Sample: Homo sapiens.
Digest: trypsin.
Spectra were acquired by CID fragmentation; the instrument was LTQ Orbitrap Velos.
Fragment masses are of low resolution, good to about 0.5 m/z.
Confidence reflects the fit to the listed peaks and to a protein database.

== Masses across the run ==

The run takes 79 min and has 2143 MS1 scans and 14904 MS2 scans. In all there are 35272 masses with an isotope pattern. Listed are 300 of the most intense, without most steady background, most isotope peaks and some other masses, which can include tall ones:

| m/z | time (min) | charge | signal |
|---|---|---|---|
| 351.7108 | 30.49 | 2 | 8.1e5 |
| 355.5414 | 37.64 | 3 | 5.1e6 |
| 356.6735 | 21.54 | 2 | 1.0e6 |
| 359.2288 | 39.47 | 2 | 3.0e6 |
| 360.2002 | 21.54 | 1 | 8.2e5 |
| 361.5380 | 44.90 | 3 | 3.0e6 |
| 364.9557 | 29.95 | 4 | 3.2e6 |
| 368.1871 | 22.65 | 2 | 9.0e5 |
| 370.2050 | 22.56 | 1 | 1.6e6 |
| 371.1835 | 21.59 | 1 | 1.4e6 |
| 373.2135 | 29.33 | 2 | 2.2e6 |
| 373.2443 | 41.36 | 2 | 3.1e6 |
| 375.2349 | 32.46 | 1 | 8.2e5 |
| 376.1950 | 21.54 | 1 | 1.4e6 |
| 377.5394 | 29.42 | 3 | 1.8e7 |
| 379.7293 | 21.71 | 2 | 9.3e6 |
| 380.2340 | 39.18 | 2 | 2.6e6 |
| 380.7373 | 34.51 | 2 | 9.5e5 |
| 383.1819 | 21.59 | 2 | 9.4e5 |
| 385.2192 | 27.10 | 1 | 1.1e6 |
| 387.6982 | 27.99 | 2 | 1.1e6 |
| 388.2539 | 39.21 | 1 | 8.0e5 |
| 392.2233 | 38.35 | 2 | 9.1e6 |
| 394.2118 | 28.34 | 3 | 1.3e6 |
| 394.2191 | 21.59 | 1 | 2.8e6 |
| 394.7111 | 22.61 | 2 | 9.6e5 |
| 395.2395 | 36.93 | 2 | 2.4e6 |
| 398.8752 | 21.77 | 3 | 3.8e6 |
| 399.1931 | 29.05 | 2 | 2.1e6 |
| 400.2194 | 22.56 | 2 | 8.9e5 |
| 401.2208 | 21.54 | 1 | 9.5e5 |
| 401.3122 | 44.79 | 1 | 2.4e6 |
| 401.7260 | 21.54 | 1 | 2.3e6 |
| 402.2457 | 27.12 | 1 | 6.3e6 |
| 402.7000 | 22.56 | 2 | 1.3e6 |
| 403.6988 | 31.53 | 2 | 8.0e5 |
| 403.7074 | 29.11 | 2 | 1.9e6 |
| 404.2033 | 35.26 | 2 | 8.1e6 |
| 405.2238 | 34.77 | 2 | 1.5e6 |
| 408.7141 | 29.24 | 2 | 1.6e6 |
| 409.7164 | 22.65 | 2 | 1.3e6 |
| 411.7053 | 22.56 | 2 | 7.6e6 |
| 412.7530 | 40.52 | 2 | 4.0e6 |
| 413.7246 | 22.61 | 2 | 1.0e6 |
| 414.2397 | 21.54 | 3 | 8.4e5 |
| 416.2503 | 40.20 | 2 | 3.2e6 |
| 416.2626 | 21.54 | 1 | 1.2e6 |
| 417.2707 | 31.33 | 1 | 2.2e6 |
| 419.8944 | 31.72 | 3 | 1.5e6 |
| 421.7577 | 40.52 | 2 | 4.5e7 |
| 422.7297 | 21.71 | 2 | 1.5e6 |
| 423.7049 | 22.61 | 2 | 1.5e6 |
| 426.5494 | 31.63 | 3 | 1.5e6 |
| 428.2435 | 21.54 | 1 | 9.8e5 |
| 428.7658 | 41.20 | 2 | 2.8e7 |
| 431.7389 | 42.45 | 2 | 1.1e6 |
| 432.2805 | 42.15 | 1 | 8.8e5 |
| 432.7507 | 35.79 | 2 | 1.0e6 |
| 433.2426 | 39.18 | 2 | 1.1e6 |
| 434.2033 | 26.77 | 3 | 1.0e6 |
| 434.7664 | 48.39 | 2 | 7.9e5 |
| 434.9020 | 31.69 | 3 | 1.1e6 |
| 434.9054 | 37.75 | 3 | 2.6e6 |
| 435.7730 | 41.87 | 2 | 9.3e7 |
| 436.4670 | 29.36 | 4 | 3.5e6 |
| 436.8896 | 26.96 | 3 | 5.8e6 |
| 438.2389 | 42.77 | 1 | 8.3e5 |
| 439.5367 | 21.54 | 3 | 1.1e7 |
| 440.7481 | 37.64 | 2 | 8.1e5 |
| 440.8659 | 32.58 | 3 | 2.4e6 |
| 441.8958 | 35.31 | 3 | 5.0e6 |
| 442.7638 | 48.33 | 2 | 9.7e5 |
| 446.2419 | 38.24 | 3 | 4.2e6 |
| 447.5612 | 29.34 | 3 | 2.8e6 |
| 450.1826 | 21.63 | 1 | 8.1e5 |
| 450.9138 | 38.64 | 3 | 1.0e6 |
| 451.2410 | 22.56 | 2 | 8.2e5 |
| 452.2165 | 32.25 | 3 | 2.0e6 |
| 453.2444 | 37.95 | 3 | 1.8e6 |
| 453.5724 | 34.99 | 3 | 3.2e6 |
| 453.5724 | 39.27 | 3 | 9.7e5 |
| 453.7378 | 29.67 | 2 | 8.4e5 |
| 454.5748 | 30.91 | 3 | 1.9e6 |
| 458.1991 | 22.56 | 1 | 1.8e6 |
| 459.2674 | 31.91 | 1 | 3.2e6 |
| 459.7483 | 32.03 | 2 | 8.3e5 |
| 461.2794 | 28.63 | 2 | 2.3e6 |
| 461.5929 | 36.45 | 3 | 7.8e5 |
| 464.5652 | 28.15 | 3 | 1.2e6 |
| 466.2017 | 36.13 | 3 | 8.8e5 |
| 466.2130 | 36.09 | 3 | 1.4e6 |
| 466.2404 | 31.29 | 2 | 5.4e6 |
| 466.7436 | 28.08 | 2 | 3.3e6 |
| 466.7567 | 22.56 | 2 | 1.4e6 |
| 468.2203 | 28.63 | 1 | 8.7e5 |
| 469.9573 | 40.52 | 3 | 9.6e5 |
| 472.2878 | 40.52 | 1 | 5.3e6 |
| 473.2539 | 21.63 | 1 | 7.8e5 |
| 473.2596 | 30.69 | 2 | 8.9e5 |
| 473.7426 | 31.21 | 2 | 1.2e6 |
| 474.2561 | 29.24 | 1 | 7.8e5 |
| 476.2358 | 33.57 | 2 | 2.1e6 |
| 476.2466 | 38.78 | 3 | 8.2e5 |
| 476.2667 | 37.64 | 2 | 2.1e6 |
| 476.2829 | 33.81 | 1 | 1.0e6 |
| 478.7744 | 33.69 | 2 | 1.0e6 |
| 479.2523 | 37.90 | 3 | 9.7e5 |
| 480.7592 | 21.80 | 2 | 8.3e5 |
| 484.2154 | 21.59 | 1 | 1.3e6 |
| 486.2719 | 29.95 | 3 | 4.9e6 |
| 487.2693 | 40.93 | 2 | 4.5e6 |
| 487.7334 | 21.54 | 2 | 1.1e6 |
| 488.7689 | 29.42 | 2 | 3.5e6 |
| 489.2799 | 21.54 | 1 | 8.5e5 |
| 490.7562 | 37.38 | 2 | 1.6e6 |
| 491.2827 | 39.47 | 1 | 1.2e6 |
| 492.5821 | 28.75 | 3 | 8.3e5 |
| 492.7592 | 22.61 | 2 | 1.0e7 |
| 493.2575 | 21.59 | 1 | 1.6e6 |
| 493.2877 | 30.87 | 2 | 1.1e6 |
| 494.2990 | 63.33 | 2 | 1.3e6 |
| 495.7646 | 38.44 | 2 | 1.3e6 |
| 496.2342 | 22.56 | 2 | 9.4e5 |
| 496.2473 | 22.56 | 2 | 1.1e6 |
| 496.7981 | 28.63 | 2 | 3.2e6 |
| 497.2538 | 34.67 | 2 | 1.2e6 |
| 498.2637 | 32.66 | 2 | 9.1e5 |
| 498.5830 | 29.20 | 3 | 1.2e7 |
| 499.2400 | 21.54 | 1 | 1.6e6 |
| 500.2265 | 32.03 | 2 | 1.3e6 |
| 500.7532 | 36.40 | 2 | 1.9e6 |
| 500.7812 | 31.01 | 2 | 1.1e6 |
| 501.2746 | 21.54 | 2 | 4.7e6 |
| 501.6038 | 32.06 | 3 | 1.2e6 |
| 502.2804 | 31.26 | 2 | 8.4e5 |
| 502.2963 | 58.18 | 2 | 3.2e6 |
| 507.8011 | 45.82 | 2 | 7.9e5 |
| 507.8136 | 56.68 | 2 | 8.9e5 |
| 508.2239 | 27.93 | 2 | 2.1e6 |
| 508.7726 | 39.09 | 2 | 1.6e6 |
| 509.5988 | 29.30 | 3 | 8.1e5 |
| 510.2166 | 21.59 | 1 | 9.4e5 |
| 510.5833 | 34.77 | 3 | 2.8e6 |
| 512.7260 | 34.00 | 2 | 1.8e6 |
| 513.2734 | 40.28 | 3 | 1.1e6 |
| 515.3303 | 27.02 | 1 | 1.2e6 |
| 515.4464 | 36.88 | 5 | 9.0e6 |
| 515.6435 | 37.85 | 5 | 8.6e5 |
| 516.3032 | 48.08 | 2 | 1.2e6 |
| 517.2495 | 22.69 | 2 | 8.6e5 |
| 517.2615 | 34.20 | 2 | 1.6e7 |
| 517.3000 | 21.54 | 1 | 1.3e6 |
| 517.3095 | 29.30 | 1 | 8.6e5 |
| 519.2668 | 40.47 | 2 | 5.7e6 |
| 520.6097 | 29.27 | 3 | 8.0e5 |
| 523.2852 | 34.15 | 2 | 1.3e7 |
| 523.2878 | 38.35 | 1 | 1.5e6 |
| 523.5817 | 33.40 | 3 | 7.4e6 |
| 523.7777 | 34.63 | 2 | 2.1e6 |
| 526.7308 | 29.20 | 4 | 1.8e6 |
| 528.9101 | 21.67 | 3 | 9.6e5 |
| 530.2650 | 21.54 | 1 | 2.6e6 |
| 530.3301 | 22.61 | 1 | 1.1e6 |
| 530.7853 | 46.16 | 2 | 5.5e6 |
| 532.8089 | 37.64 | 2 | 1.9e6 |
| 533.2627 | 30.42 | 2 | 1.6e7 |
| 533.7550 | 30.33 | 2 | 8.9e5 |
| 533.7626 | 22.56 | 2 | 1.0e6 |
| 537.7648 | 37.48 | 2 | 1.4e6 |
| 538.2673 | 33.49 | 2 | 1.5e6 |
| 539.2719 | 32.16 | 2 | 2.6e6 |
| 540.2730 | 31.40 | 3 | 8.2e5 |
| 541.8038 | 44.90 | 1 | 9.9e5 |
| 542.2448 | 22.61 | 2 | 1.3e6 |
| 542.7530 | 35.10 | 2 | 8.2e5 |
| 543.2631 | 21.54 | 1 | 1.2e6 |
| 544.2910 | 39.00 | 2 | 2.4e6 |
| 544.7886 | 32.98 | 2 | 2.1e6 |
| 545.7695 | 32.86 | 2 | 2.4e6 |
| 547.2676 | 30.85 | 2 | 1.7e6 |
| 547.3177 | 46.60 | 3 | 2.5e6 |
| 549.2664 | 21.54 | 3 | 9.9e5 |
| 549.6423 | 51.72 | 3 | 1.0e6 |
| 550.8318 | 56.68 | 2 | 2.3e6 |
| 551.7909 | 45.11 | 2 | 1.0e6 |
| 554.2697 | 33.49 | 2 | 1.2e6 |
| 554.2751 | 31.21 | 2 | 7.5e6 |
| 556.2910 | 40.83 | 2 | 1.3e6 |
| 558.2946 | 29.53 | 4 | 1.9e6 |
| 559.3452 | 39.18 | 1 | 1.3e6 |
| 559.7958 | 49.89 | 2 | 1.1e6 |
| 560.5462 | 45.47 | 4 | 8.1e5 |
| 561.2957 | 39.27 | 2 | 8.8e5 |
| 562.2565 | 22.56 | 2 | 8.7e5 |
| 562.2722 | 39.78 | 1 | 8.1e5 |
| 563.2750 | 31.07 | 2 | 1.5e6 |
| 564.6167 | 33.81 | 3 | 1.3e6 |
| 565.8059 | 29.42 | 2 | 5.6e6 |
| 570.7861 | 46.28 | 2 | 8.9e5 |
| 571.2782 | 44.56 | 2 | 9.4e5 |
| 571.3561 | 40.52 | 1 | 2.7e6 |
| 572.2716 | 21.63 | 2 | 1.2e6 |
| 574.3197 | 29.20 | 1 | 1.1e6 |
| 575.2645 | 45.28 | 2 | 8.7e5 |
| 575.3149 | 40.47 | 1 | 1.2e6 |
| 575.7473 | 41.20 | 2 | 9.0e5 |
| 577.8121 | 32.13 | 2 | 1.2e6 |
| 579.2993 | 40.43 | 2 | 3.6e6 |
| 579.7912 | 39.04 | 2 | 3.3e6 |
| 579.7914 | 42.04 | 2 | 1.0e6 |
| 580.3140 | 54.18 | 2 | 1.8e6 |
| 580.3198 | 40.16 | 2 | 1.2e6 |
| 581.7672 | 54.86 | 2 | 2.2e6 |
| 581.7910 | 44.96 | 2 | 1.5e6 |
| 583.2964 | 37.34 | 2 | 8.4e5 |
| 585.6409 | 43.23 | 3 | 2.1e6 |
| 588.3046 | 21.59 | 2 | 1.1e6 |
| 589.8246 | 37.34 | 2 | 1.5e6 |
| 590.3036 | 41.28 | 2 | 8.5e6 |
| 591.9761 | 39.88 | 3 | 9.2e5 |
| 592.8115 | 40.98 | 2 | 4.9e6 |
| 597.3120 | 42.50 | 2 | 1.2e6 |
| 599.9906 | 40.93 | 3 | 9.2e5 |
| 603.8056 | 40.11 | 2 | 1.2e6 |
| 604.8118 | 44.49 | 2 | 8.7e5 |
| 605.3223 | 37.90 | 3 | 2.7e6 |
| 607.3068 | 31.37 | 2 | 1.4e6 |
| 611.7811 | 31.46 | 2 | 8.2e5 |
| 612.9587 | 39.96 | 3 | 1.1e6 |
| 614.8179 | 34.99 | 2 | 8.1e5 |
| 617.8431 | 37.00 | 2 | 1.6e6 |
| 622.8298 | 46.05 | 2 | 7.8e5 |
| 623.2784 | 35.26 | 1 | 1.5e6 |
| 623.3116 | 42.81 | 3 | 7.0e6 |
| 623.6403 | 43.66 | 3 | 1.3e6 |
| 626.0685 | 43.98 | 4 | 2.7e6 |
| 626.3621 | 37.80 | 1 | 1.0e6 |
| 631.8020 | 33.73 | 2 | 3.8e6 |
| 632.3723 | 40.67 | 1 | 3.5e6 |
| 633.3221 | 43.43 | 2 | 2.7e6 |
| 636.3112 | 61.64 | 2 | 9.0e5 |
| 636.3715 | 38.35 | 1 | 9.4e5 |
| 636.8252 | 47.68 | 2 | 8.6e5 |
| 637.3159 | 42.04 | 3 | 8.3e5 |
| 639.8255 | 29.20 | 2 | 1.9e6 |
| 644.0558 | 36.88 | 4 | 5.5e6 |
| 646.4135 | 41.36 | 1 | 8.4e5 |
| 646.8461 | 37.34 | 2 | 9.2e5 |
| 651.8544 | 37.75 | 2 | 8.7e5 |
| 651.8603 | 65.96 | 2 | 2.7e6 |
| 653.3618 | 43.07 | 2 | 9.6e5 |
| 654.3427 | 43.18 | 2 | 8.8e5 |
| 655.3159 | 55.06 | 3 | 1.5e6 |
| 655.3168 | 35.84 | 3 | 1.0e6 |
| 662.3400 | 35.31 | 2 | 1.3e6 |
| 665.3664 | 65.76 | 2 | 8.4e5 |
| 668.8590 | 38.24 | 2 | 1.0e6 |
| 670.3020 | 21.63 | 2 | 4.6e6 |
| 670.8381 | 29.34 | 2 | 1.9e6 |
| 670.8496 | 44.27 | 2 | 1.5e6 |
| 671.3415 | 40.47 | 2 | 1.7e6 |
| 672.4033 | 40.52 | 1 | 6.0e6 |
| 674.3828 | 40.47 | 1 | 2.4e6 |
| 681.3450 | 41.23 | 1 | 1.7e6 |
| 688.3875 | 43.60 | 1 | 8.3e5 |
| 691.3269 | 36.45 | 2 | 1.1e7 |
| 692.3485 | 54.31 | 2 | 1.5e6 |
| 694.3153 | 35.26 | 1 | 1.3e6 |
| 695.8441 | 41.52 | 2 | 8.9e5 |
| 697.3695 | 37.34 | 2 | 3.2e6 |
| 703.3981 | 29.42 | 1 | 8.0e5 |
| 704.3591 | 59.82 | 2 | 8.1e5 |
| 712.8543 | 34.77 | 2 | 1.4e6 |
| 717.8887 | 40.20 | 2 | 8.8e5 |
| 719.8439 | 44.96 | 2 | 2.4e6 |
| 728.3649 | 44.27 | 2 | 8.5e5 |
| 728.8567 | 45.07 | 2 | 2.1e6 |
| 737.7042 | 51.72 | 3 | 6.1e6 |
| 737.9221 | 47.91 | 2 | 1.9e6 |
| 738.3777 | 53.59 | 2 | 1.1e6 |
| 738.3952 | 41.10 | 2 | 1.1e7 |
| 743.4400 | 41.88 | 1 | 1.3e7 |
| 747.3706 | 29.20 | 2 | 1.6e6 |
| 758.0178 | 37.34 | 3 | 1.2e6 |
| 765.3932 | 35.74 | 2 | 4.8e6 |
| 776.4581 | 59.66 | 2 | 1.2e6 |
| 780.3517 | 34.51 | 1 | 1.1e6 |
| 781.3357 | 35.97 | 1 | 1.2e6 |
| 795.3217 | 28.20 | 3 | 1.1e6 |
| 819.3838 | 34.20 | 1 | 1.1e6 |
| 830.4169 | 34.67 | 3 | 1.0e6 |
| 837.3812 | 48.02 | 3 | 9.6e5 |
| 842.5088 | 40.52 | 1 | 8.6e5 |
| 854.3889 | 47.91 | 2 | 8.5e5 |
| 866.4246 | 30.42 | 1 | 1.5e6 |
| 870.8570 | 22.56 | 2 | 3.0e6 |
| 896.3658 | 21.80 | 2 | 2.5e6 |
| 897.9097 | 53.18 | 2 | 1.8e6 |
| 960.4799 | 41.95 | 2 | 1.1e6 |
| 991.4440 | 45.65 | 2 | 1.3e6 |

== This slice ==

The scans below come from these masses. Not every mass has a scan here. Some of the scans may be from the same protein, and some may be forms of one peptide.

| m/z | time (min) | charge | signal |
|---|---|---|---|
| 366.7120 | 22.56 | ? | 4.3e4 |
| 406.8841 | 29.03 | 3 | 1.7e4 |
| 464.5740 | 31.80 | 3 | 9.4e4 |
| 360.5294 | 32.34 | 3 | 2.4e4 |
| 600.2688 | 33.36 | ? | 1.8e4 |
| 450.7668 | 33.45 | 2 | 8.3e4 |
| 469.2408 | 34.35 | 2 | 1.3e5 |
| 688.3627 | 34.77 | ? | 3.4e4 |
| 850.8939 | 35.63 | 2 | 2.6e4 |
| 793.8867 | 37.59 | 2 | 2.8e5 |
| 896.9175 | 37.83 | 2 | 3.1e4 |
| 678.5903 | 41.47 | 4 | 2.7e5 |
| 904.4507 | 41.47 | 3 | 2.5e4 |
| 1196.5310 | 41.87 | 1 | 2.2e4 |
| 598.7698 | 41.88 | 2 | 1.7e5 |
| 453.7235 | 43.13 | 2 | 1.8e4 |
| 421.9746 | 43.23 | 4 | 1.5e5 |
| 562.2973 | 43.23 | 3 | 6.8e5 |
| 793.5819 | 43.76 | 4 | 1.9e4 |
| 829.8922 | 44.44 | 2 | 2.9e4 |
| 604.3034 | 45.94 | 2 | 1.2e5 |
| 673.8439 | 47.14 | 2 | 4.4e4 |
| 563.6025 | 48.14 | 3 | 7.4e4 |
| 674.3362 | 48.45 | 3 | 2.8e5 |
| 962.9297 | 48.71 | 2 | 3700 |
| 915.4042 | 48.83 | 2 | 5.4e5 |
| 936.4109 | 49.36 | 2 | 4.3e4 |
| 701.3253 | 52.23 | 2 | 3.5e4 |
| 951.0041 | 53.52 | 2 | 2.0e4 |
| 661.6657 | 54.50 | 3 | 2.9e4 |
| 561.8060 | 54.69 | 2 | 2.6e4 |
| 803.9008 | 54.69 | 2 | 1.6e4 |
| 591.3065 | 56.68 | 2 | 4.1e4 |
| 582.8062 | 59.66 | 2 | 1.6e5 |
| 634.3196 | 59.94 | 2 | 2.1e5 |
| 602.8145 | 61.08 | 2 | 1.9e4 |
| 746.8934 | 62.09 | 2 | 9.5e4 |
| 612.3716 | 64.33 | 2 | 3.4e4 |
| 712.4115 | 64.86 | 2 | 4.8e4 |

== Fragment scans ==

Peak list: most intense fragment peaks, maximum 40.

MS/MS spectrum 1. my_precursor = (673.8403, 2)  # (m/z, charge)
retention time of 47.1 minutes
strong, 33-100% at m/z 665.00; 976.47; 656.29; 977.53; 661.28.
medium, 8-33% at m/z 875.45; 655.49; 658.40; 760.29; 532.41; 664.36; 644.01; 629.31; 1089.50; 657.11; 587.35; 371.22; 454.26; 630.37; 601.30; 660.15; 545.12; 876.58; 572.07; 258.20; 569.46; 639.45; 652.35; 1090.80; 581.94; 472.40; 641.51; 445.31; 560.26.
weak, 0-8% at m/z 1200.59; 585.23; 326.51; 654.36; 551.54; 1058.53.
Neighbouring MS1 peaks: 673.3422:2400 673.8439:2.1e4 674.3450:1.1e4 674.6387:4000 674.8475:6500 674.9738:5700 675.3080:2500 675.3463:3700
Possible peptides:
1. SGLLTDVEDQAAK [high]
Peak assignments: b3 258.20, b4 371.22, b5-H2O 454.26, b5 472.40, y5 532.41, b6 587.35, a7 658.40, y6 661.28, parent-H2O++ 665.00, y7 760.29, y8 875.45, y8 iso1 876.58, y9 976.47, y9 iso1 977.53, b10 1058.53, y10 1089.50, b12 1200.59

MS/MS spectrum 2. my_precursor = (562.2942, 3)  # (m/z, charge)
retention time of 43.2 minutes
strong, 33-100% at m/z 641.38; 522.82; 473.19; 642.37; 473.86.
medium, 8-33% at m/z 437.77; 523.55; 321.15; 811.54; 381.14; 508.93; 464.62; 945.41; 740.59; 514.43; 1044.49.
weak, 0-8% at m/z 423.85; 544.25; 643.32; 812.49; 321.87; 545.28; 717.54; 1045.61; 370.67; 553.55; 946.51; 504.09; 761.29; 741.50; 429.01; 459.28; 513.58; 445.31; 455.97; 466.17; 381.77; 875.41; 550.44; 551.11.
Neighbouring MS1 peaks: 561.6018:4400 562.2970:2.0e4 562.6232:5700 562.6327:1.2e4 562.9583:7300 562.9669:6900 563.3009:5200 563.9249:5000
Possible peptides:
1. NHDHQEIAVPVANLK [high]
Peak assignments: y6++ 321.15, y7++ 370.67, b6++ or b10+++ 381.14, b7++ 437.77, y4 445.31, b8-H2O++ or b8-NH3++ 464.62, b8++ 473.19, b4 504.09, b9++ 522.82, y5 544.25, y6 641.38, y6 iso1 642.37, y13++ 717.54, y7 740.59, y7 iso1 741.50, b6 761.29, y8 811.54, y8 iso1 812.49, b8 945.41, b8 iso1 946.51, b9 1044.49, b9 iso1 1045.61

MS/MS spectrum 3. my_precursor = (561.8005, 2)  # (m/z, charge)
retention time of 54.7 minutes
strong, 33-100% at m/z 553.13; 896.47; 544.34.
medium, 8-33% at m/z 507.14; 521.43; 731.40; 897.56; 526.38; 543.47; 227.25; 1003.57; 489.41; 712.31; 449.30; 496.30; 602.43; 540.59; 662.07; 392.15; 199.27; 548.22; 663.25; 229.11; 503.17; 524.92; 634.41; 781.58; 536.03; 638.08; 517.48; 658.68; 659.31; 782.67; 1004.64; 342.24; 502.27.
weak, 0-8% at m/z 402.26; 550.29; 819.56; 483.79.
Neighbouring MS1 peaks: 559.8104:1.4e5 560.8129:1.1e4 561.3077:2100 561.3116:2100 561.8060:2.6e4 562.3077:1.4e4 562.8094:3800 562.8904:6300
Possible peptides:
1. LIDFLESGKT [high]
Peak assignments: a2 199.27, b2 227.25, b3 342.24, y4 392.15, b4 489.41, y5 521.43, parent-H2O++ 553.13, b5 602.43, y6 634.41, b6 731.40, y7 781.58, y8 896.47, y8 iso1 897.56, b9 1003.57, b9 iso1 1004.64

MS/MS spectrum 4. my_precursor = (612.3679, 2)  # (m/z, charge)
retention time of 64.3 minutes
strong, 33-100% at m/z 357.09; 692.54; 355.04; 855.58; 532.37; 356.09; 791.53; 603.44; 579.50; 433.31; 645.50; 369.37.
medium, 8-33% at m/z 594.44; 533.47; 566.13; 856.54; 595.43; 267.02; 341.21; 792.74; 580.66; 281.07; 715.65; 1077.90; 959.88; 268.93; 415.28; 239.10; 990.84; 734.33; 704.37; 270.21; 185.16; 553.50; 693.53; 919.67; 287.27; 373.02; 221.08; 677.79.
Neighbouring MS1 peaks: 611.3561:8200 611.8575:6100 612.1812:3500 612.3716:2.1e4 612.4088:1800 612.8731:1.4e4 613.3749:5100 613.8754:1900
Possible peptides:
1. VLGVPIIVQASQ [high]
Peak assignments: a2 185.16, b3 270.21, y3-H2O 287.27, b4 369.37, y4-H2O 415.28, y4 433.31, y5 532.37, y5 iso1 533.47, b6 579.50, b6 iso1 580.66, parent-H2O++ 603.44, y6 645.50, b7 692.54, b7 iso1 693.53, b8 791.53, y8 855.58, y8 iso1 856.54, b9 919.67, b10 990.84, b11 1077.90

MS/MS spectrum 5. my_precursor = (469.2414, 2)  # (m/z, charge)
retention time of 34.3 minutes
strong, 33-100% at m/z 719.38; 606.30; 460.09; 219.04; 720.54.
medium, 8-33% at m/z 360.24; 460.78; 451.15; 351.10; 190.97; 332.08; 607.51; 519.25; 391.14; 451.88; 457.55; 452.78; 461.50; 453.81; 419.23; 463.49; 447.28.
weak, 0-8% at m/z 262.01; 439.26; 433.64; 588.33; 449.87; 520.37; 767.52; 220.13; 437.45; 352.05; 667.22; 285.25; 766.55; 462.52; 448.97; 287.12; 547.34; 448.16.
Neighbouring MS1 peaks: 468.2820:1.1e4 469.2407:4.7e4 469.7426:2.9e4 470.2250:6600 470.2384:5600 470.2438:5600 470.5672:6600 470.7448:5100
Possible peptides:
1. AFLSQESR [high]
Peak assignments: a2 190.97, b2 219.04, y2 262.01, b3 332.08, y6++ 360.24, y3 391.14, b4 419.23, y7++ 433.64, parent-H2O++ 460.09, y4 519.25, y4 iso1 520.37, b5 547.34, y5-H2O 588.33, y5 606.30, y6 719.38, y6 iso1 720.54

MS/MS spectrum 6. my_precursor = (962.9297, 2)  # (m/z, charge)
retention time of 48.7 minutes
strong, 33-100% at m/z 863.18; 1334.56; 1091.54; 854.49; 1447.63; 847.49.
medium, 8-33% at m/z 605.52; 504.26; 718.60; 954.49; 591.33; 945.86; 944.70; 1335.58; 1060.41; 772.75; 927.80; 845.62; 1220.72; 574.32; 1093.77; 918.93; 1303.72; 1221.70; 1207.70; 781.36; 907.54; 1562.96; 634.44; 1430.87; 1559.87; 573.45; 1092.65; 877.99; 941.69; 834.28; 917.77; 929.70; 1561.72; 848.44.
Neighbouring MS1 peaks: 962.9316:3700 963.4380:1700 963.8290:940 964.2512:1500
Possible peptides:
1. SIYNLNEDEELTHYGQ [high]
Peak assignments: y4 504.26, b5-H2O 573.45, b5-NH3 574.32, b5 591.33, y5 605.52, y6 718.60, y13++ 781.36, b7 834.28, y7 847.49, y7 iso1 848.44, y14++ 863.18, b9-H2O 1060.41, y9 1091.54, y9 iso1 1092.65, b10 1207.70, y10 1220.72, y10 iso1 1221.70, b11-NH3 1303.72, y11 1334.56, y11 iso1 1335.58, y12 1447.63, y13 1561.72

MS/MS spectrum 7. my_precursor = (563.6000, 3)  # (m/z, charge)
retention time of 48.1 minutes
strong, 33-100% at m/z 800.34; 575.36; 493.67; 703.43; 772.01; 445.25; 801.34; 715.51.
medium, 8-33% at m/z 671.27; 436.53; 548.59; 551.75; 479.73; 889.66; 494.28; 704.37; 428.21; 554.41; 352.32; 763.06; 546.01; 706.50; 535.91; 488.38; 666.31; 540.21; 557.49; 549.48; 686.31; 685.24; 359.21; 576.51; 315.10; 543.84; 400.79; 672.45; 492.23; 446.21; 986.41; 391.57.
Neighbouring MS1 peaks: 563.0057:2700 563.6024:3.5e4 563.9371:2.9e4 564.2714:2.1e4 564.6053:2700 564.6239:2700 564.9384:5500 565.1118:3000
Possible peptides:
1. AHAFDEEWQSEVLK [high]
Peak assignments: y6++ 352.32, y3 359.21, b7++ 400.79, y7++ 445.25, y4 488.38, b8++ 493.67, y13+++ 540.21, y5 575.36, y5 iso1 576.51, b6 671.27, b6 iso1 672.45, y6 703.43, y6 iso1 704.37, b12-H2O++ 706.50, b12++ 715.51, b13-H2O++ 763.06, b13++ 772.01, b7 800.34, b7 iso1 801.34, b8 986.41

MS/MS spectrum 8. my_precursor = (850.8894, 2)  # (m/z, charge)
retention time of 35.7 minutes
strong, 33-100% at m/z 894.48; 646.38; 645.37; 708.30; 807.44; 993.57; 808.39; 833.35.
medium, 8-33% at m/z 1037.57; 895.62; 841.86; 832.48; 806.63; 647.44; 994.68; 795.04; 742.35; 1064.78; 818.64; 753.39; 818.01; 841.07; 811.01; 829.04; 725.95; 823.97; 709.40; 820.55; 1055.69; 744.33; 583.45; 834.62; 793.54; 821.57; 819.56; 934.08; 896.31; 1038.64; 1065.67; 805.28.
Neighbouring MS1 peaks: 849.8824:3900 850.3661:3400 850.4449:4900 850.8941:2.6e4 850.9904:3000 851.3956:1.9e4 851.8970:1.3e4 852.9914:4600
Possible peptides:
1. [Gln->pyro-Glu]-QNADPQAVTM[Oxidation]PATETK [fairly high]
Peak assignments: y12++ 645.37, y6 646.38, y6 iso1 647.44, b7 708.30, b7 iso1 709.40, y7 793.54, b8 807.44, b8 iso1 808.39, parent-H2O++ 841.86, y8 894.48, y8 iso1 895.62, y9 993.57, y9 iso1 994.68, b10-H2O 1037.57, b10-H2O iso1 1038.64

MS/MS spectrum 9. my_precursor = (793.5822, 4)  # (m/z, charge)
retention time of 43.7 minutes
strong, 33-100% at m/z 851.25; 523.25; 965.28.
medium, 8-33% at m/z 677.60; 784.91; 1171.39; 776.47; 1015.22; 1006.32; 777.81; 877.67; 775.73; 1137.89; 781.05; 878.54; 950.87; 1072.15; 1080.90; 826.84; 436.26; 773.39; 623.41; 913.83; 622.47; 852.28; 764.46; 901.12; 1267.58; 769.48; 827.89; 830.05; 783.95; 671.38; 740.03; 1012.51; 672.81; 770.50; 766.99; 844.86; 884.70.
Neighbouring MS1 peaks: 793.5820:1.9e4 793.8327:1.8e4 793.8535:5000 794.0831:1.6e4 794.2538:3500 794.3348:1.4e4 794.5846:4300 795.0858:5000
Possible peptides:
1. GHNDGEDSLTHTDVSSFQTMDQM[Oxidation]VSNM[Oxidation]R [fairly high]
Peak assignments: y3 436.26, y4 523.25, y5 622.47, b14++ 740.03, y6 769.48, b16++ 826.84, b26+++ 950.87, y8 1012.51, b19++ 1015.22, b20++ 1080.90, b21++ 1137.89

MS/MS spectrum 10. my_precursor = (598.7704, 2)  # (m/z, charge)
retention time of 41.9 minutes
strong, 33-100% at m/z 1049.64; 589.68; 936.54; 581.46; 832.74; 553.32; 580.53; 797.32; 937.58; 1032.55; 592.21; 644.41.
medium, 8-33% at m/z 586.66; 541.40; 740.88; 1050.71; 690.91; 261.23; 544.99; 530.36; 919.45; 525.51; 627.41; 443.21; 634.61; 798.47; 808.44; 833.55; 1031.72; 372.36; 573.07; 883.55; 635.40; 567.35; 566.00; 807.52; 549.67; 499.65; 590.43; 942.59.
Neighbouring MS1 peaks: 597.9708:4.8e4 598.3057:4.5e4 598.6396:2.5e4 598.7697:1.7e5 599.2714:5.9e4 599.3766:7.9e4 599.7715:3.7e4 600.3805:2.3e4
Possible peptides:
1. ALEESNYELE [high]
Peak assignments: y2 261.23, y3-H2O 372.36, b4 443.21, b5 530.36, y4 553.32, parent-H2O++ 589.68, b6-NH3 627.41, b6 644.41, b7 807.52, y7 883.55, b8-NH3 919.45, b8 936.54, b8 iso1 937.58, b9-NH3 1032.55, b9 1049.64, b9 iso1 1050.71

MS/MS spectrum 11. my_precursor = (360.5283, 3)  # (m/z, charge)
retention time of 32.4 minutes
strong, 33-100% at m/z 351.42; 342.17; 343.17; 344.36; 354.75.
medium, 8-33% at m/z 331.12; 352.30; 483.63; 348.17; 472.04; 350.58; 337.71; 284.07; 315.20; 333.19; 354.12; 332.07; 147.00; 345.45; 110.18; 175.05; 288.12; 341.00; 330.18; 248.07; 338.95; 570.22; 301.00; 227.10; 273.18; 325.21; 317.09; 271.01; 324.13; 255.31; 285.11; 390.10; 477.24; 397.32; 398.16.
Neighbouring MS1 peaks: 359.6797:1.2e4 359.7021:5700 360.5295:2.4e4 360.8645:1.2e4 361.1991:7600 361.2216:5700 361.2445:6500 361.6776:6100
Possible peptides:
1. HFGGGGGLLHK [high]
Peak assignments: y1 147.00, y2 or y5++ 284.07, b3-H2O 324.13, b3 or b8++ 342.17, parent-H2O+++ 354.75, y3 397.32, b7 570.22

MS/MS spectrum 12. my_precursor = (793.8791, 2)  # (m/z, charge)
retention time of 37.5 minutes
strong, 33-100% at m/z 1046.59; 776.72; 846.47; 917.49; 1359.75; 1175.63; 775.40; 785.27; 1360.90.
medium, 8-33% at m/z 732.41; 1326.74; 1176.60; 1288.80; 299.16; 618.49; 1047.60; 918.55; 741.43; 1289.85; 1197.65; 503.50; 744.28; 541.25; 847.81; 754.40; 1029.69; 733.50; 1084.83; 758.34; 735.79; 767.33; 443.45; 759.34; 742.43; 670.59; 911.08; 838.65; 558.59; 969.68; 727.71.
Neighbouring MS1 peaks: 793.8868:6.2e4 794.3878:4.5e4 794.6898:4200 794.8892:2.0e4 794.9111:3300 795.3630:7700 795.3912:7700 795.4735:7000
Possible peptides:
1. VQALEEANNDLENK [high]
Peak assignments: b3 299.16, y4 503.50, b5 541.25, y5 618.49, b6 670.59, y6 732.41, y6 iso1 733.50, b7 741.43, b7 iso1 742.43, parent-H2O++ 785.27, y7 846.47, y8 917.49, y8 iso1 918.55, b9 969.68, y9 1046.59, y9 iso1 1047.60, y10 1175.63, y10 iso1 1176.60, b11 1197.65, y11 1288.80, y11 iso1 1289.85, b12 1326.74, y12 1359.75, y12 iso1 1360.90

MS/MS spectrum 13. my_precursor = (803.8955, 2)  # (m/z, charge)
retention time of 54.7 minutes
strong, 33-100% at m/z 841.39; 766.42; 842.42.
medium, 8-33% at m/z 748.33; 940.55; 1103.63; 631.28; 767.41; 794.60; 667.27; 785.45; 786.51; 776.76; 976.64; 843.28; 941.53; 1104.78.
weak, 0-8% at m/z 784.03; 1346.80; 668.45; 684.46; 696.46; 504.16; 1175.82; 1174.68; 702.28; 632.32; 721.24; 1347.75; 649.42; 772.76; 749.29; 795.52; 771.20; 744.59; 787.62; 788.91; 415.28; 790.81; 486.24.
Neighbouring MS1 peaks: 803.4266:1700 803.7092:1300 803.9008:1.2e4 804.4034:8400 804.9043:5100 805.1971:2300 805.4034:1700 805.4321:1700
Possible peptides:
1. M[Oxidation]ITAAYVPLPTYHN [high]
Peak assignments: b5-H2O 486.24, b5 504.16, y5 631.28, y5 iso1 632.32, b6-H2O 649.42, b6 667.27, b6 iso1 668.45, y6 744.59, b7-H2O 748.33, b7-H2O iso1 749.29, b7 766.42, b7 iso1 767.41, parent-H2O++ 794.60, y7 841.39, y7 iso1 842.42, y8 940.55, y8 iso1 941.53, b9 976.64, y9 1103.63, y9 iso1 1104.78, y12 1346.80, y12 iso1 1347.75

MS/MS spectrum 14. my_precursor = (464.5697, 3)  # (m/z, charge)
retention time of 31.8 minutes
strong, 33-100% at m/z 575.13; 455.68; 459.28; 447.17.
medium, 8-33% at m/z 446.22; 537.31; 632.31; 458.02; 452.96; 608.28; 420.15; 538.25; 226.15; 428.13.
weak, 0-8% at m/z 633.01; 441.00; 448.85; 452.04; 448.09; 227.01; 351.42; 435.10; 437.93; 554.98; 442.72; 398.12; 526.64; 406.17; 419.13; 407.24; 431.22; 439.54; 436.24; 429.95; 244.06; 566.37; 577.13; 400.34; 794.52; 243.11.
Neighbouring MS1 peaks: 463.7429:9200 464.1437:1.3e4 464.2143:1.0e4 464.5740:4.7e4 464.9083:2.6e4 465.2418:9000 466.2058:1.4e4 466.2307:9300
Possible peptides:
1. KDPKEWAAQYR [high]
Peak assignments: b2-H2O 226.15, b2 244.06, b7++ 428.13, y4 537.31, y4 iso1 538.25, y9++ 575.13, y5 608.28, y10++ 632.31, y6 794.52

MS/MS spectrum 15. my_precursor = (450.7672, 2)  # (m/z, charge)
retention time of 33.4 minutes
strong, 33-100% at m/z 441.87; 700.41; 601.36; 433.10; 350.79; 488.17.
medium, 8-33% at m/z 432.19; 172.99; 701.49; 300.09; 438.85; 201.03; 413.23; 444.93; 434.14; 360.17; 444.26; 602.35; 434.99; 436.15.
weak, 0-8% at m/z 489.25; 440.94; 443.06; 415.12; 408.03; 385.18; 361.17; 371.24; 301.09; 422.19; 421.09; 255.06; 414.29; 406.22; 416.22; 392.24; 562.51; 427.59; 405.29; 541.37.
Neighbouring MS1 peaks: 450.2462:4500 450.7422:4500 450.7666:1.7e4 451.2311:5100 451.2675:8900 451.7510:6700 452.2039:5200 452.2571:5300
Possible peptides:
1. SIVIQQGR [high]
Peak assignments: a2 172.99, b2 201.03, b3 300.09, y6++ 350.79, y3 360.17, b4 413.23, parent-H2O++ 441.87, y4 488.17, y4 iso1 489.25, b5 541.37, y5 601.36, y5 iso1 602.35, y6 700.41, y6 iso1 701.49

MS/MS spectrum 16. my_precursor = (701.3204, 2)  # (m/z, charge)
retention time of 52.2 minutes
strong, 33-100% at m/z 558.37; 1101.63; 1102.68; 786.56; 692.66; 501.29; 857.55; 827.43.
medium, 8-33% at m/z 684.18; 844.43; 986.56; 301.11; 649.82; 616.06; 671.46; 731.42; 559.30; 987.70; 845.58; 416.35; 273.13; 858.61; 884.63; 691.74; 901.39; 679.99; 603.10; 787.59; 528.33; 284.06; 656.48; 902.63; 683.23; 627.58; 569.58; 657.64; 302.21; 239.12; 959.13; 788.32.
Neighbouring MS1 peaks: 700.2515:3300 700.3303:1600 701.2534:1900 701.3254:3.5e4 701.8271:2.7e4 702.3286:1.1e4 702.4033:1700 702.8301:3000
Possible peptides:
1. NWDEADIGPWAK [high]
Peak assignments: a2 273.13, b2 301.11, b3 416.35, y4 501.29, b4-NH3 528.33, y5 558.37, y5 iso1 559.30, y6 671.46, parent-H2O++ 692.66, b6 731.42, y7 786.56, y7 iso1 787.59, b7-NH3 827.43, b7 844.43, b7 iso1 845.58, y8 857.55, y8 iso1 858.61, b8 901.39, y9 986.56, y9 iso1 987.70, y10 1101.63, y10 iso1 1102.68

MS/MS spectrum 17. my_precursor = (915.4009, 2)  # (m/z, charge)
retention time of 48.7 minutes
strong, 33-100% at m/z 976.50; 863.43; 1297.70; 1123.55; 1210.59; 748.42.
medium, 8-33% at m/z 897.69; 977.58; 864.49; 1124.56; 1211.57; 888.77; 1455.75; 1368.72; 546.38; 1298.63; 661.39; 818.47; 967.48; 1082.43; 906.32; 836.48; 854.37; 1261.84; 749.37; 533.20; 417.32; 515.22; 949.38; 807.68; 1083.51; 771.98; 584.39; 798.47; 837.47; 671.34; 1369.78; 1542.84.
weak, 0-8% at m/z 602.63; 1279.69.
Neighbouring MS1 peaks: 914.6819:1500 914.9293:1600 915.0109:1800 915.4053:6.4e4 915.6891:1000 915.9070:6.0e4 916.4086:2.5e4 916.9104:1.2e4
Possible peptides:
1. TDASSASSFLDSDELER [high]
Peak assignments: y3 417.32, b6-H2O 515.22, b6 533.20, y4 546.38, y5 661.39, y6 748.42, y6 iso1 749.37, y14++ 771.98, y15-H2O++ 798.47, y15++ 807.68, b9-H2O 836.48, b9-H2O iso1 837.47, b9 854.37, y7 863.43, y7 iso1 864.49, parent-H2O++ 906.32, b10-H2O 949.38, b10 967.48, y8 976.50, y8 iso1 977.58, b11 1082.43, b11 iso1 1083.51, y9 1123.55, y9 iso1 1124.56, y10 1210.59, y10 iso1 1211.57, y11-H2O 1279.69, y11 1297.70, y11 iso1 1298.63, y12 1368.72, y12 iso1 1369.78, y13 1455.75, y14 1542.84

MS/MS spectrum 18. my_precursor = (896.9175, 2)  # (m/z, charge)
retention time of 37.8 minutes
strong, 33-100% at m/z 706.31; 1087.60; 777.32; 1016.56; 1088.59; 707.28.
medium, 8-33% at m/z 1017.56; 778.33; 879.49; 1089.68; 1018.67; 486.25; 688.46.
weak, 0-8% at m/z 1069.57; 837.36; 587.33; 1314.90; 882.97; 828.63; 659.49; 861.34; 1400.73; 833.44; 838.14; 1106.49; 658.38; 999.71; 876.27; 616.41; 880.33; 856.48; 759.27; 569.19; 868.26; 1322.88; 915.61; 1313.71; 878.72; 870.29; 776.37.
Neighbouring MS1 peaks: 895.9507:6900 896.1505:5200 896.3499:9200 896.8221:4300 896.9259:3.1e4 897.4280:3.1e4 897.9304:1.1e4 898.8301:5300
Possible peptides:
1. TASVLSKDDVAPESGDTT [fairly high]
Peak assignments: a7 659.49, y7 706.31, y7 iso1 707.28, y8-H2O 759.27, y8 777.32, y8 iso1 778.33, b10 1016.56, b10 iso1 1017.56, b11-H2O 1069.57, b11 1087.60, b11 iso1 1088.59, y11 1106.49, b13 1313.71, b14 1400.73

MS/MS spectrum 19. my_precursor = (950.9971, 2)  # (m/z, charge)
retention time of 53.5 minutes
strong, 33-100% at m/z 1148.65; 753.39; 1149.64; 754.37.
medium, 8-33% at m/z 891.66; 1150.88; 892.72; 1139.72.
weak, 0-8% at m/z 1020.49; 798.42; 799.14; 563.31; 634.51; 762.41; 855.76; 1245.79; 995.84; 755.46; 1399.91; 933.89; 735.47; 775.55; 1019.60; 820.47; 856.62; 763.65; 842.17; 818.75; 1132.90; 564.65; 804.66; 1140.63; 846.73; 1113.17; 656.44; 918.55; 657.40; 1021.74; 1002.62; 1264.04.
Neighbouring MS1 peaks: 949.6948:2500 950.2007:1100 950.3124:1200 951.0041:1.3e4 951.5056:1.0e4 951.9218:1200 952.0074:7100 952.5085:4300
Possible peptides:
1. KPPLAAALGEAEPPGPVDAT [fairly high]
Peak assignments: y7 656.44, y8-H2O 735.47, y8 753.39, y8 iso1 754.37, b8 762.41, b19++ 891.66, b11-NH3 1002.62, b11 1019.60, y12 1139.72, y12 iso1 1140.63, b12 1148.65, b12 iso1 1149.64, b13 1245.79, b15 1399.91

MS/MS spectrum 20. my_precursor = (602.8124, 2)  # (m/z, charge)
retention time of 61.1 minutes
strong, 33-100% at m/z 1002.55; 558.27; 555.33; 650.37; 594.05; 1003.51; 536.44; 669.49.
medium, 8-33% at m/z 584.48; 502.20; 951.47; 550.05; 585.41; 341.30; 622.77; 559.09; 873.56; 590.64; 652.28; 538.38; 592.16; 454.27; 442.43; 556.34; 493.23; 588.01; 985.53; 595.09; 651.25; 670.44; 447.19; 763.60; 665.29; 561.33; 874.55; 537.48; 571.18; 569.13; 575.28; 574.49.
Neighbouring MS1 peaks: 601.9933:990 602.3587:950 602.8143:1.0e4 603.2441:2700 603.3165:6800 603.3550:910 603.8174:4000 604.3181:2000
Possible peptides:
1. ALEQLNGFELA [high]
Peak assignments: b4 442.43, y5 536.44, y5 iso1 537.48, b5-NH3 538.38, b5 555.33, b5 iso1 556.34, parent-H2O++ 594.05, y6 650.37, y6 iso1 651.25, b6 669.49, b6 iso1 670.44, y7 763.60, b8 873.56, b9-NH3 985.53, b9 1002.55, b9 iso1 1003.51

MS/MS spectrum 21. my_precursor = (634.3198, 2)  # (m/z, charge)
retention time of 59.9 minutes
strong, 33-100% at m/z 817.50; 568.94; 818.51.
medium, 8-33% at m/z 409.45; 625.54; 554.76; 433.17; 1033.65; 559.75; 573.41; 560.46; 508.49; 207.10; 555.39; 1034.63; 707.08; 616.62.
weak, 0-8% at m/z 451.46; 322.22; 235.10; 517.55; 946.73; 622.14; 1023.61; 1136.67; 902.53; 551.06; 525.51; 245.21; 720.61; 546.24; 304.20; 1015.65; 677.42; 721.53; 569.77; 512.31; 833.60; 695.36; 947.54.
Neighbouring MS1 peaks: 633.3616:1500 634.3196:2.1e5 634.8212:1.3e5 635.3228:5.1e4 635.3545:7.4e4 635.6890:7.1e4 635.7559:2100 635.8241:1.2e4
Possible peptides:
1. SFSEPFGRDLL [high]
Peak assignments: a2 207.10, b2 235.10, y2 245.21, b3-H2O 304.20, b3 322.22, y7++ 409.45, b4-H2O 433.17, b4 451.46, y9-H2O++ 508.49, b9++ 512.31, y9++ 517.55, y5-H2O 555.39, b10++ 568.94, y5 573.41, parent-H2O++ 625.54, b6-H2O 677.42, b6 695.36, y6 720.61, y7 817.50, y7 iso1 818.51, y8 946.73, y8 iso1 947.54, y9-H2O 1015.65, b9 1023.61, y9 1033.65, y9 iso1 1034.63, b10 1136.67

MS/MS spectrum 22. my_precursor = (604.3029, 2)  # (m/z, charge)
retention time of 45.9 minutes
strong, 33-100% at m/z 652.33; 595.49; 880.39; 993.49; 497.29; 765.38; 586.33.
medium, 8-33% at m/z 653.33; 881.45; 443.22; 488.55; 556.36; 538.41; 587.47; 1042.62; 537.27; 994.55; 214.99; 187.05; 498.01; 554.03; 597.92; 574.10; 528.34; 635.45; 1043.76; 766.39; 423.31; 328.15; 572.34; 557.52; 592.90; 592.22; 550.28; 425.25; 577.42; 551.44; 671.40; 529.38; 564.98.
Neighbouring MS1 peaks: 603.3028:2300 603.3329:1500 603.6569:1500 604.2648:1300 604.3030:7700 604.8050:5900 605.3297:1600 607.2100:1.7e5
Possible peptides:
1. TLLDIDNTRM[Oxidation] [high]
Peak assignments: a2 187.05, b3 328.15, y3 423.31, b4-H2O 425.25, b4 443.22, y8++ 497.29, a5 528.34, y4 537.27, b5-H2O 538.41, y9++ 554.03, b5 556.36, b5 iso1 557.52, parent-H2O++ 595.49, y5 652.33, y5 iso1 653.33, b6 671.40, y6 765.38, y6 iso1 766.39, y7 880.39, y7 iso1 881.45, y8 993.49, y8 iso1 994.55, b9 1042.62, b9 iso1 1043.76

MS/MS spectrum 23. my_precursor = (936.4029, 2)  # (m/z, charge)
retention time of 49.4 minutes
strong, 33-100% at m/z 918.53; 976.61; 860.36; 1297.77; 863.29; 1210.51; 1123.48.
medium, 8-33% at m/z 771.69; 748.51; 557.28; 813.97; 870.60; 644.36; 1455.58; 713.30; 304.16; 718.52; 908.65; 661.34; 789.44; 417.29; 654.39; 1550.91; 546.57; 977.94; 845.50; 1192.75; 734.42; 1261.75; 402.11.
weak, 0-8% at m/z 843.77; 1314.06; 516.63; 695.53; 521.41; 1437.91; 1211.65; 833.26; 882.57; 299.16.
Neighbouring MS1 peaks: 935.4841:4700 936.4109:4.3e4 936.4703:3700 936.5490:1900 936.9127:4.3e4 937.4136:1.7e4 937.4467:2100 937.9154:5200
Compared with scan 17, the neutral mass is about 42.00 Da heavier. Shared peaks include scan 17's y5, y6, y7, y8, y9, y10, y11 and y14++.
Possible peptides:
1. [Acetyl]-TDASSASSFLDSDELER [medium]
Peak assignments: y2 304.16, y3 or b4 417.29, y4 546.57, b6-H2O 557.28, b7-H2O or y5-NH3 644.36, y5 661.34, y6 748.51, y14++ 771.69, y7-H2O 845.50, y7 863.29, y8 976.61, y9 1123.48, y10 1210.51, y11 1297.77, b14 or y13 1455.58

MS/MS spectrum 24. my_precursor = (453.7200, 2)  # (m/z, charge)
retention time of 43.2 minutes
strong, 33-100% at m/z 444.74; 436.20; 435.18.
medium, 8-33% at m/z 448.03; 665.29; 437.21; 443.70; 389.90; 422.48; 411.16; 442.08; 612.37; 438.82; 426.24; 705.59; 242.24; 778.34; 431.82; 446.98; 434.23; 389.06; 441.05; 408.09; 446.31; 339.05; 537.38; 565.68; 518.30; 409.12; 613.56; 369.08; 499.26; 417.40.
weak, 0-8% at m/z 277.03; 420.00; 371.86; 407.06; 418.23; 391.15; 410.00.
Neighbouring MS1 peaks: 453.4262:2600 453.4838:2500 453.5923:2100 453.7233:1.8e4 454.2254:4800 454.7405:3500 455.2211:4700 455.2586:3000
Possible peptides:
1. QLEM[Oxidation]QNK [low]
Peak assignments: b2 242.24, y3 389.06, y6++ 389.90, parent-H2O++ 444.74, b4 518.30, y5 665.29, y6 778.34

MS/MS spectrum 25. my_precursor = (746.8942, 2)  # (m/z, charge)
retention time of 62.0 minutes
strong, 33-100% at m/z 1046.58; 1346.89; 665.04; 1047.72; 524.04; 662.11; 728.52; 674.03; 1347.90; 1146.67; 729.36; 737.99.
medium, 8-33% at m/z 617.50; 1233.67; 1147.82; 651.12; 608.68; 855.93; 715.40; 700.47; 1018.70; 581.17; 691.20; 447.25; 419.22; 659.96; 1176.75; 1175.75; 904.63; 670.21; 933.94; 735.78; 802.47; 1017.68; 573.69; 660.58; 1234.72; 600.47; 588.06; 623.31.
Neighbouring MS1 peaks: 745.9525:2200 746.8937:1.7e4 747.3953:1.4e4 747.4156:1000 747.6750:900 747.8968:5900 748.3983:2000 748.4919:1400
Possible peptides:
1. GIFEPFGRIESIQ [high]
Peak assignments: a4 419.22, b4 447.25, y9++ 524.04, b11++ 617.50, y11++ 662.11, b12++ 674.03, parent-H2O++ 737.99, y7 802.47, b8 904.63, b9 1017.68, y9 1046.58, y9 iso1 1047.72, b10 1146.67, b10 iso1 1147.82, y10 1175.75, b11 1233.67, b11 iso1 1234.72, b12 1346.89, b12 iso1 1347.90

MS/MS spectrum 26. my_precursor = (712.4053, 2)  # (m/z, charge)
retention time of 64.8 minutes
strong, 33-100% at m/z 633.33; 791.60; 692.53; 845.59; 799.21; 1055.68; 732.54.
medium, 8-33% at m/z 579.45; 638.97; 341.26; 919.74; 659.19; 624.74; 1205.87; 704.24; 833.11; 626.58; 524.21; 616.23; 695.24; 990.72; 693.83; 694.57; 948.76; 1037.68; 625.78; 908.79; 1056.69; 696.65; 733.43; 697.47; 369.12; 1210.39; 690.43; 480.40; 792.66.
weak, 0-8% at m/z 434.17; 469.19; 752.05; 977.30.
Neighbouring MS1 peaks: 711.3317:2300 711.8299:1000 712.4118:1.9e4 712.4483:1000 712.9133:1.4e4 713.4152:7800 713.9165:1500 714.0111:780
Relative to scan 4, this peptide measures about 200.07 Da heavier. Shared peaks include scan 4's b6, b7, b8, b9 and b10. Shifted by that mass: scan 4's y4 to 633.33 (y6 here), y5 to 732.54 (y7 here), y6 to 845.59 (y8 here), y8 to 1055.68 (y10 here).
Possible peptides:
1. VLGVPIIVQASQAE [high]
Peak assignments: a4 341.26, y4 434.17, b6 579.45, y6 633.33, b7 692.53, y7 732.54, y7 iso1 733.43, b8 791.60, b8 iso1 792.66, y8 845.59, b9 919.74, b10 990.72, y10-H2O 1037.68, y10 1055.68, y10 iso1 1056.69, b12 1205.87

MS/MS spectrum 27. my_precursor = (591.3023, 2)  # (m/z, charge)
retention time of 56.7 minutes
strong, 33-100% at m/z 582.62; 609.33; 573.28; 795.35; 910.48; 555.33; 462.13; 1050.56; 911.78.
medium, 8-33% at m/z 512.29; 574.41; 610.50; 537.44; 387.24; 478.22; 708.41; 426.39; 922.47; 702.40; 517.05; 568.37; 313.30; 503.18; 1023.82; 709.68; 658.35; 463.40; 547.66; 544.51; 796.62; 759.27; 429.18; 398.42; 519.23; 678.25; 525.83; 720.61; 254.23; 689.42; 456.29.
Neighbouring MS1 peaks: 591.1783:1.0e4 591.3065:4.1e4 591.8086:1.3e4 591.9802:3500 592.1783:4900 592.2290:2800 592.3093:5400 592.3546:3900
Possible peptides:
1. ASLDSVFSDKL [high]
Peak assignments: b3-H2O 254.23, b4 387.24, y7++ 398.42, y4 462.13, y9++ 512.29, b10++ 525.83, b6-H2O 555.33, b6 573.28, b6 iso1 574.41, parent-H2O++ 582.62, y5 609.33, y5 iso1 610.50, b7-H2O 702.40, y6 708.41, y7 795.35, y8 910.48, b9 922.47, b10 1050.56

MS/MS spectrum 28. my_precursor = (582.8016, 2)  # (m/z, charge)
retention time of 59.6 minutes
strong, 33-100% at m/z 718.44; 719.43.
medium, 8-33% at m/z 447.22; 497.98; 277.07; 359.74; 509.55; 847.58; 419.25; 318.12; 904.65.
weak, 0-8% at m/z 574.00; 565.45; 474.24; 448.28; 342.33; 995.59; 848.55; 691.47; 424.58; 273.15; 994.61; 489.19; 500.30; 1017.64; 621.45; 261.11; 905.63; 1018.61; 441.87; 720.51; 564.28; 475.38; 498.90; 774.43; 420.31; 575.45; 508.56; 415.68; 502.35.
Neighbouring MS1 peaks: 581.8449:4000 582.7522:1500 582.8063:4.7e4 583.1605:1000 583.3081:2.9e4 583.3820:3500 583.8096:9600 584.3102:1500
Against scan 25, this peptide measures about 328.19 Da lighter. Recurring here: scan 25's b4, b8 and b9. Moved by the same mass, divided by the ion's charge: that scan's b12++ to 509.55 (b9++ here), y7 to 474.24 (y4 here), y9 to 718.44 (y6 here), y9++ to 359.74 (y6++ here), y10 to 847.58 (y7 here).
Possible peptides:
1. GIFEPFGRIE [high]
Peak assignments: y2 261.11, b3 318.12, y6++ 359.74, a4 419.25, y7++ 424.58, b4 447.22, b4 iso1 448.28, y4 474.24, y4 iso1 475.38, y8++ 497.98, b9++ 509.55, parent-H2O++ 574.00, y5 621.45, b6 691.47, y6 718.44, y6 iso1 719.43, y7 847.58, y7 iso1 848.55, b8 904.65, b8 iso1 905.63, y8 994.61, b9 1017.64

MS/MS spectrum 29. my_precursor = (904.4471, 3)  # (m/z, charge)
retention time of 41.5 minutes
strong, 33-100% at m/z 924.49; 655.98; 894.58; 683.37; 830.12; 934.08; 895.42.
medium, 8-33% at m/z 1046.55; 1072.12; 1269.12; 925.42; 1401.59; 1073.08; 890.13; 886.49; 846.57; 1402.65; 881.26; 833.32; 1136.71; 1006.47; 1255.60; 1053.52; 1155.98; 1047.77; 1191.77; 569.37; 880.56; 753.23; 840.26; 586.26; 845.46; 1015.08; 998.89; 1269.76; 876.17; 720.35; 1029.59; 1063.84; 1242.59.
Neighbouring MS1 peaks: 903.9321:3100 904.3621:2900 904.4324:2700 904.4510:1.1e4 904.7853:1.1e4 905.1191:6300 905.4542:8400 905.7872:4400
Possible peptides:
1. RALVEFESNPEETREPGSPPSVQR [high]
Peak assignments: b5 569.37, y5 586.26, y12++ 655.98, y6 683.37, y13++ 720.35, b14++ 830.12, y15++ 833.32, b7 845.46, b23+++ or y23-H2O+++ 846.57, b15++ 894.58, y9 924.49, y9 iso1 925.42, y17++ 934.08, y18++ 998.89, b18-NH3++ or b18-H2O++ 1006.47, b18++ 1015.08, b9-NH3 1029.59, b9 1046.55, y10 1053.52, b19++ 1063.84, y19++ 1072.12, y20++ 1136.71, b21++ 1155.98, y22++ 1242.59, b11-NH3 1255.60, b23++ or y23-H2O++ 1269.12, b12 1401.59, b12 iso1 1402.65

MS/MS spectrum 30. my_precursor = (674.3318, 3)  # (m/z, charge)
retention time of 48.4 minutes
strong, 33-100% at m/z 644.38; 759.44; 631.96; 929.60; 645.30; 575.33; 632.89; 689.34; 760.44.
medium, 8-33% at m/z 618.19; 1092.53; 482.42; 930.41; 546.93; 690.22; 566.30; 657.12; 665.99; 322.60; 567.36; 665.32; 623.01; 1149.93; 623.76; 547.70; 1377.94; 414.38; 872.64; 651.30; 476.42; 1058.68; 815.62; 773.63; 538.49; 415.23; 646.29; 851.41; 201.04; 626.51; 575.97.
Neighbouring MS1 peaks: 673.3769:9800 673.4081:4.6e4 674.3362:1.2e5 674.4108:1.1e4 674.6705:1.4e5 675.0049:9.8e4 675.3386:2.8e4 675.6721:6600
Possible peptides:
1. DLAHTPSQLEGLDPATEAR [fairly high]
Peak assignments: y4 476.42, b9++ 482.42, b5 or b10-NH3++ 538.49, b10++ 546.93, b11-H2O++ 566.30, b11++ 575.33, b12-H2O++ 623.01, y6-H2O 626.51, b12++ 631.96, y6 644.38, y6 iso1 645.30, b13++ 689.34, y7 759.44, y7 iso1 760.44, b15++ 773.63, y8 872.64, y9 929.60, y9 iso1 930.41, y10 1058.68, b10 1092.53, b13 1377.94

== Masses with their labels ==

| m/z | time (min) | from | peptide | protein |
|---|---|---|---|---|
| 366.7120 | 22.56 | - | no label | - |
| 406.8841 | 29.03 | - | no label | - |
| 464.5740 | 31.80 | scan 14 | KDPKEWAAQYR | MAGED2 |
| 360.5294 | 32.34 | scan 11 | HFGGGGGLLHK | NOP14 |
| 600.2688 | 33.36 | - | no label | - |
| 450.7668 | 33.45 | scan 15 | SIVIQQGR | SMARCA5 (or a close relative) |
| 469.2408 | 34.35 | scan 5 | AFLSQESR | NPM3 |
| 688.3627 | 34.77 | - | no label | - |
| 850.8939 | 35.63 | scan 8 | [Gln->pyro-Glu]-QNADPQAVTM[Oxidation]PATETK | MAGED2 |
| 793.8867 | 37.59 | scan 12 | VQALEEANNDLENK | KRT9 (or a close relative), a contaminant |
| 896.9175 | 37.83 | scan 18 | TASVLSKDDVAPESGDTT | RSL1D1 |
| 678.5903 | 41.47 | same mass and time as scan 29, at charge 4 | RALVEFESNPEETREPGSPPSVQR | CCDC86 |
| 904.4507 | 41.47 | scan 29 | RALVEFESNPEETREPGSPPSVQR | CCDC86 |
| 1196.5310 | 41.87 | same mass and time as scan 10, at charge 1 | ALEESNYELE | KRT10 (or a close relative), a contaminant |
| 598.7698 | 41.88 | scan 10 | ALEESNYELE | KRT10 (or a close relative), a contaminant |
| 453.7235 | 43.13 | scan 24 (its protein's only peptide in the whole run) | QLEM[Oxidation]QNK (uncertain) | KIF23, if the peptide is right (rests on one peptide) |
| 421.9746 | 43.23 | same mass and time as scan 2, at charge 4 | NHDHQEIAVPVANLK | NPM3 |
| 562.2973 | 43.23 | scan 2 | NHDHQEIAVPVANLK | NPM3 |
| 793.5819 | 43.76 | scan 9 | GHNDGEDSLTHTDVSSFQTMDQM[Oxidation]VSNM[Oxidation]R | MLF1 |
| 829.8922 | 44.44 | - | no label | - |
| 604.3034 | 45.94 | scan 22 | TLLDIDNTRM[Oxidation] | KRT9 (or a close relative), a contaminant |
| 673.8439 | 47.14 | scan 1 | SGLLTDVEDQAAK | RSBN1L |
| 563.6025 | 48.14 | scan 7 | AHAFDEEWQSEVLK | MLF1 |
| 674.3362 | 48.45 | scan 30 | DLAHTPSQLEGLDPATEAR | CCNK |
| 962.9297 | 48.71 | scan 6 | SIYNLNEDEELTHYGQ | NOP14 |
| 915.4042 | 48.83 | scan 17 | TDASSASSFLDSDELER | RBM39 |
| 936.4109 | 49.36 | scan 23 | [Acetyl]-TDASSASSFLDSDELER (uncertain) | RBM39, if the peptide is right |
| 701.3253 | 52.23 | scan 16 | NWDEADIGPWAK | MAGED2 |
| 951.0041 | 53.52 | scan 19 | KPPLAAALGEAEPPGPVDAT | CCNK |
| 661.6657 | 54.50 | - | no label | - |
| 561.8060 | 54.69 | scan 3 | LIDFLESGKT | DDX17 |
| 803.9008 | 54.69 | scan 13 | M[Oxidation]ITAAYVPLPTYHN | RBM39 |
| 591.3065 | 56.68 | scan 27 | ASLDSVFSDKL | RSBN1L |
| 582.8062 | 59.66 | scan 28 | GIFEPFGRIE | RBM39 |
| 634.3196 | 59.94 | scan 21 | SFSEPFGRDLL | MLF1 |
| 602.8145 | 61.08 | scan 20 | ALEQLNGFELA | RBM39 (or a close relative) |
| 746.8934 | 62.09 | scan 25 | GIFEPFGRIESIQ | RBM39 |
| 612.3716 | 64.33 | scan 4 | VLGVPIIVQASQ | RBM39 |
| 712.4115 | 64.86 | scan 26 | VLGVPIIVQASQAE | RBM39 |

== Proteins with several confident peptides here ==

- Scans 1 and 27: 2 peptides of Lysine-specific demethylase RSBN1L (RSBN1L, Q6PCB5). These scans cover residues 281-293 and 733-743 of its 846 residues.
- Scans 2 and 5: 2 peptides of Nucleoplasmin-3 (NPM3, O75607). These scans cover residues 10-17 and 88-102 of its 178 residues.
- Scans 4, 13, 17, 20, 25, 26 and 28: 7 peptides of RNA-binding protein 39 (RBM39, Q14498). These scans cover residues 218-231, 268-280, 307-317, 330-346 and 500-513 of its 530 residues. 1 of the peptides could also come from a close relative. Scan 23 may belong here too.
- Scans 6 and 11: 2 peptides of Nucleolar protein 14 (NOP14, P78316). These scans cover residues 117-132 and 164-174 of its 857 residues.
- Scans 7, 9 and 21: 3 peptides of Myeloid leukemia factor 1 (MLF1, P58340). These scans cover residues 32-42, 56-83 and 192-205 of its 268 residues.
- Scans 8, 14 and 16: 3 peptides of Melanoma-associated antigen D2 (MAGED2, Q9UNF1). These scans cover residues 109-124, 466-476 and 517-528 of its 606 residues.
- Scans 12 and 22: 2 peptides of Keratin, type I cytoskeletal 9 (KRT9, P35527), a common contaminant. These scans cover residues 171-184 and 225-234 of its 623 residues.
- Scans 19 and 30: 2 peptides of Cyclin-K (CCNK, O75909). These scans cover residues 30-48 and 375-394 of its 580 residues.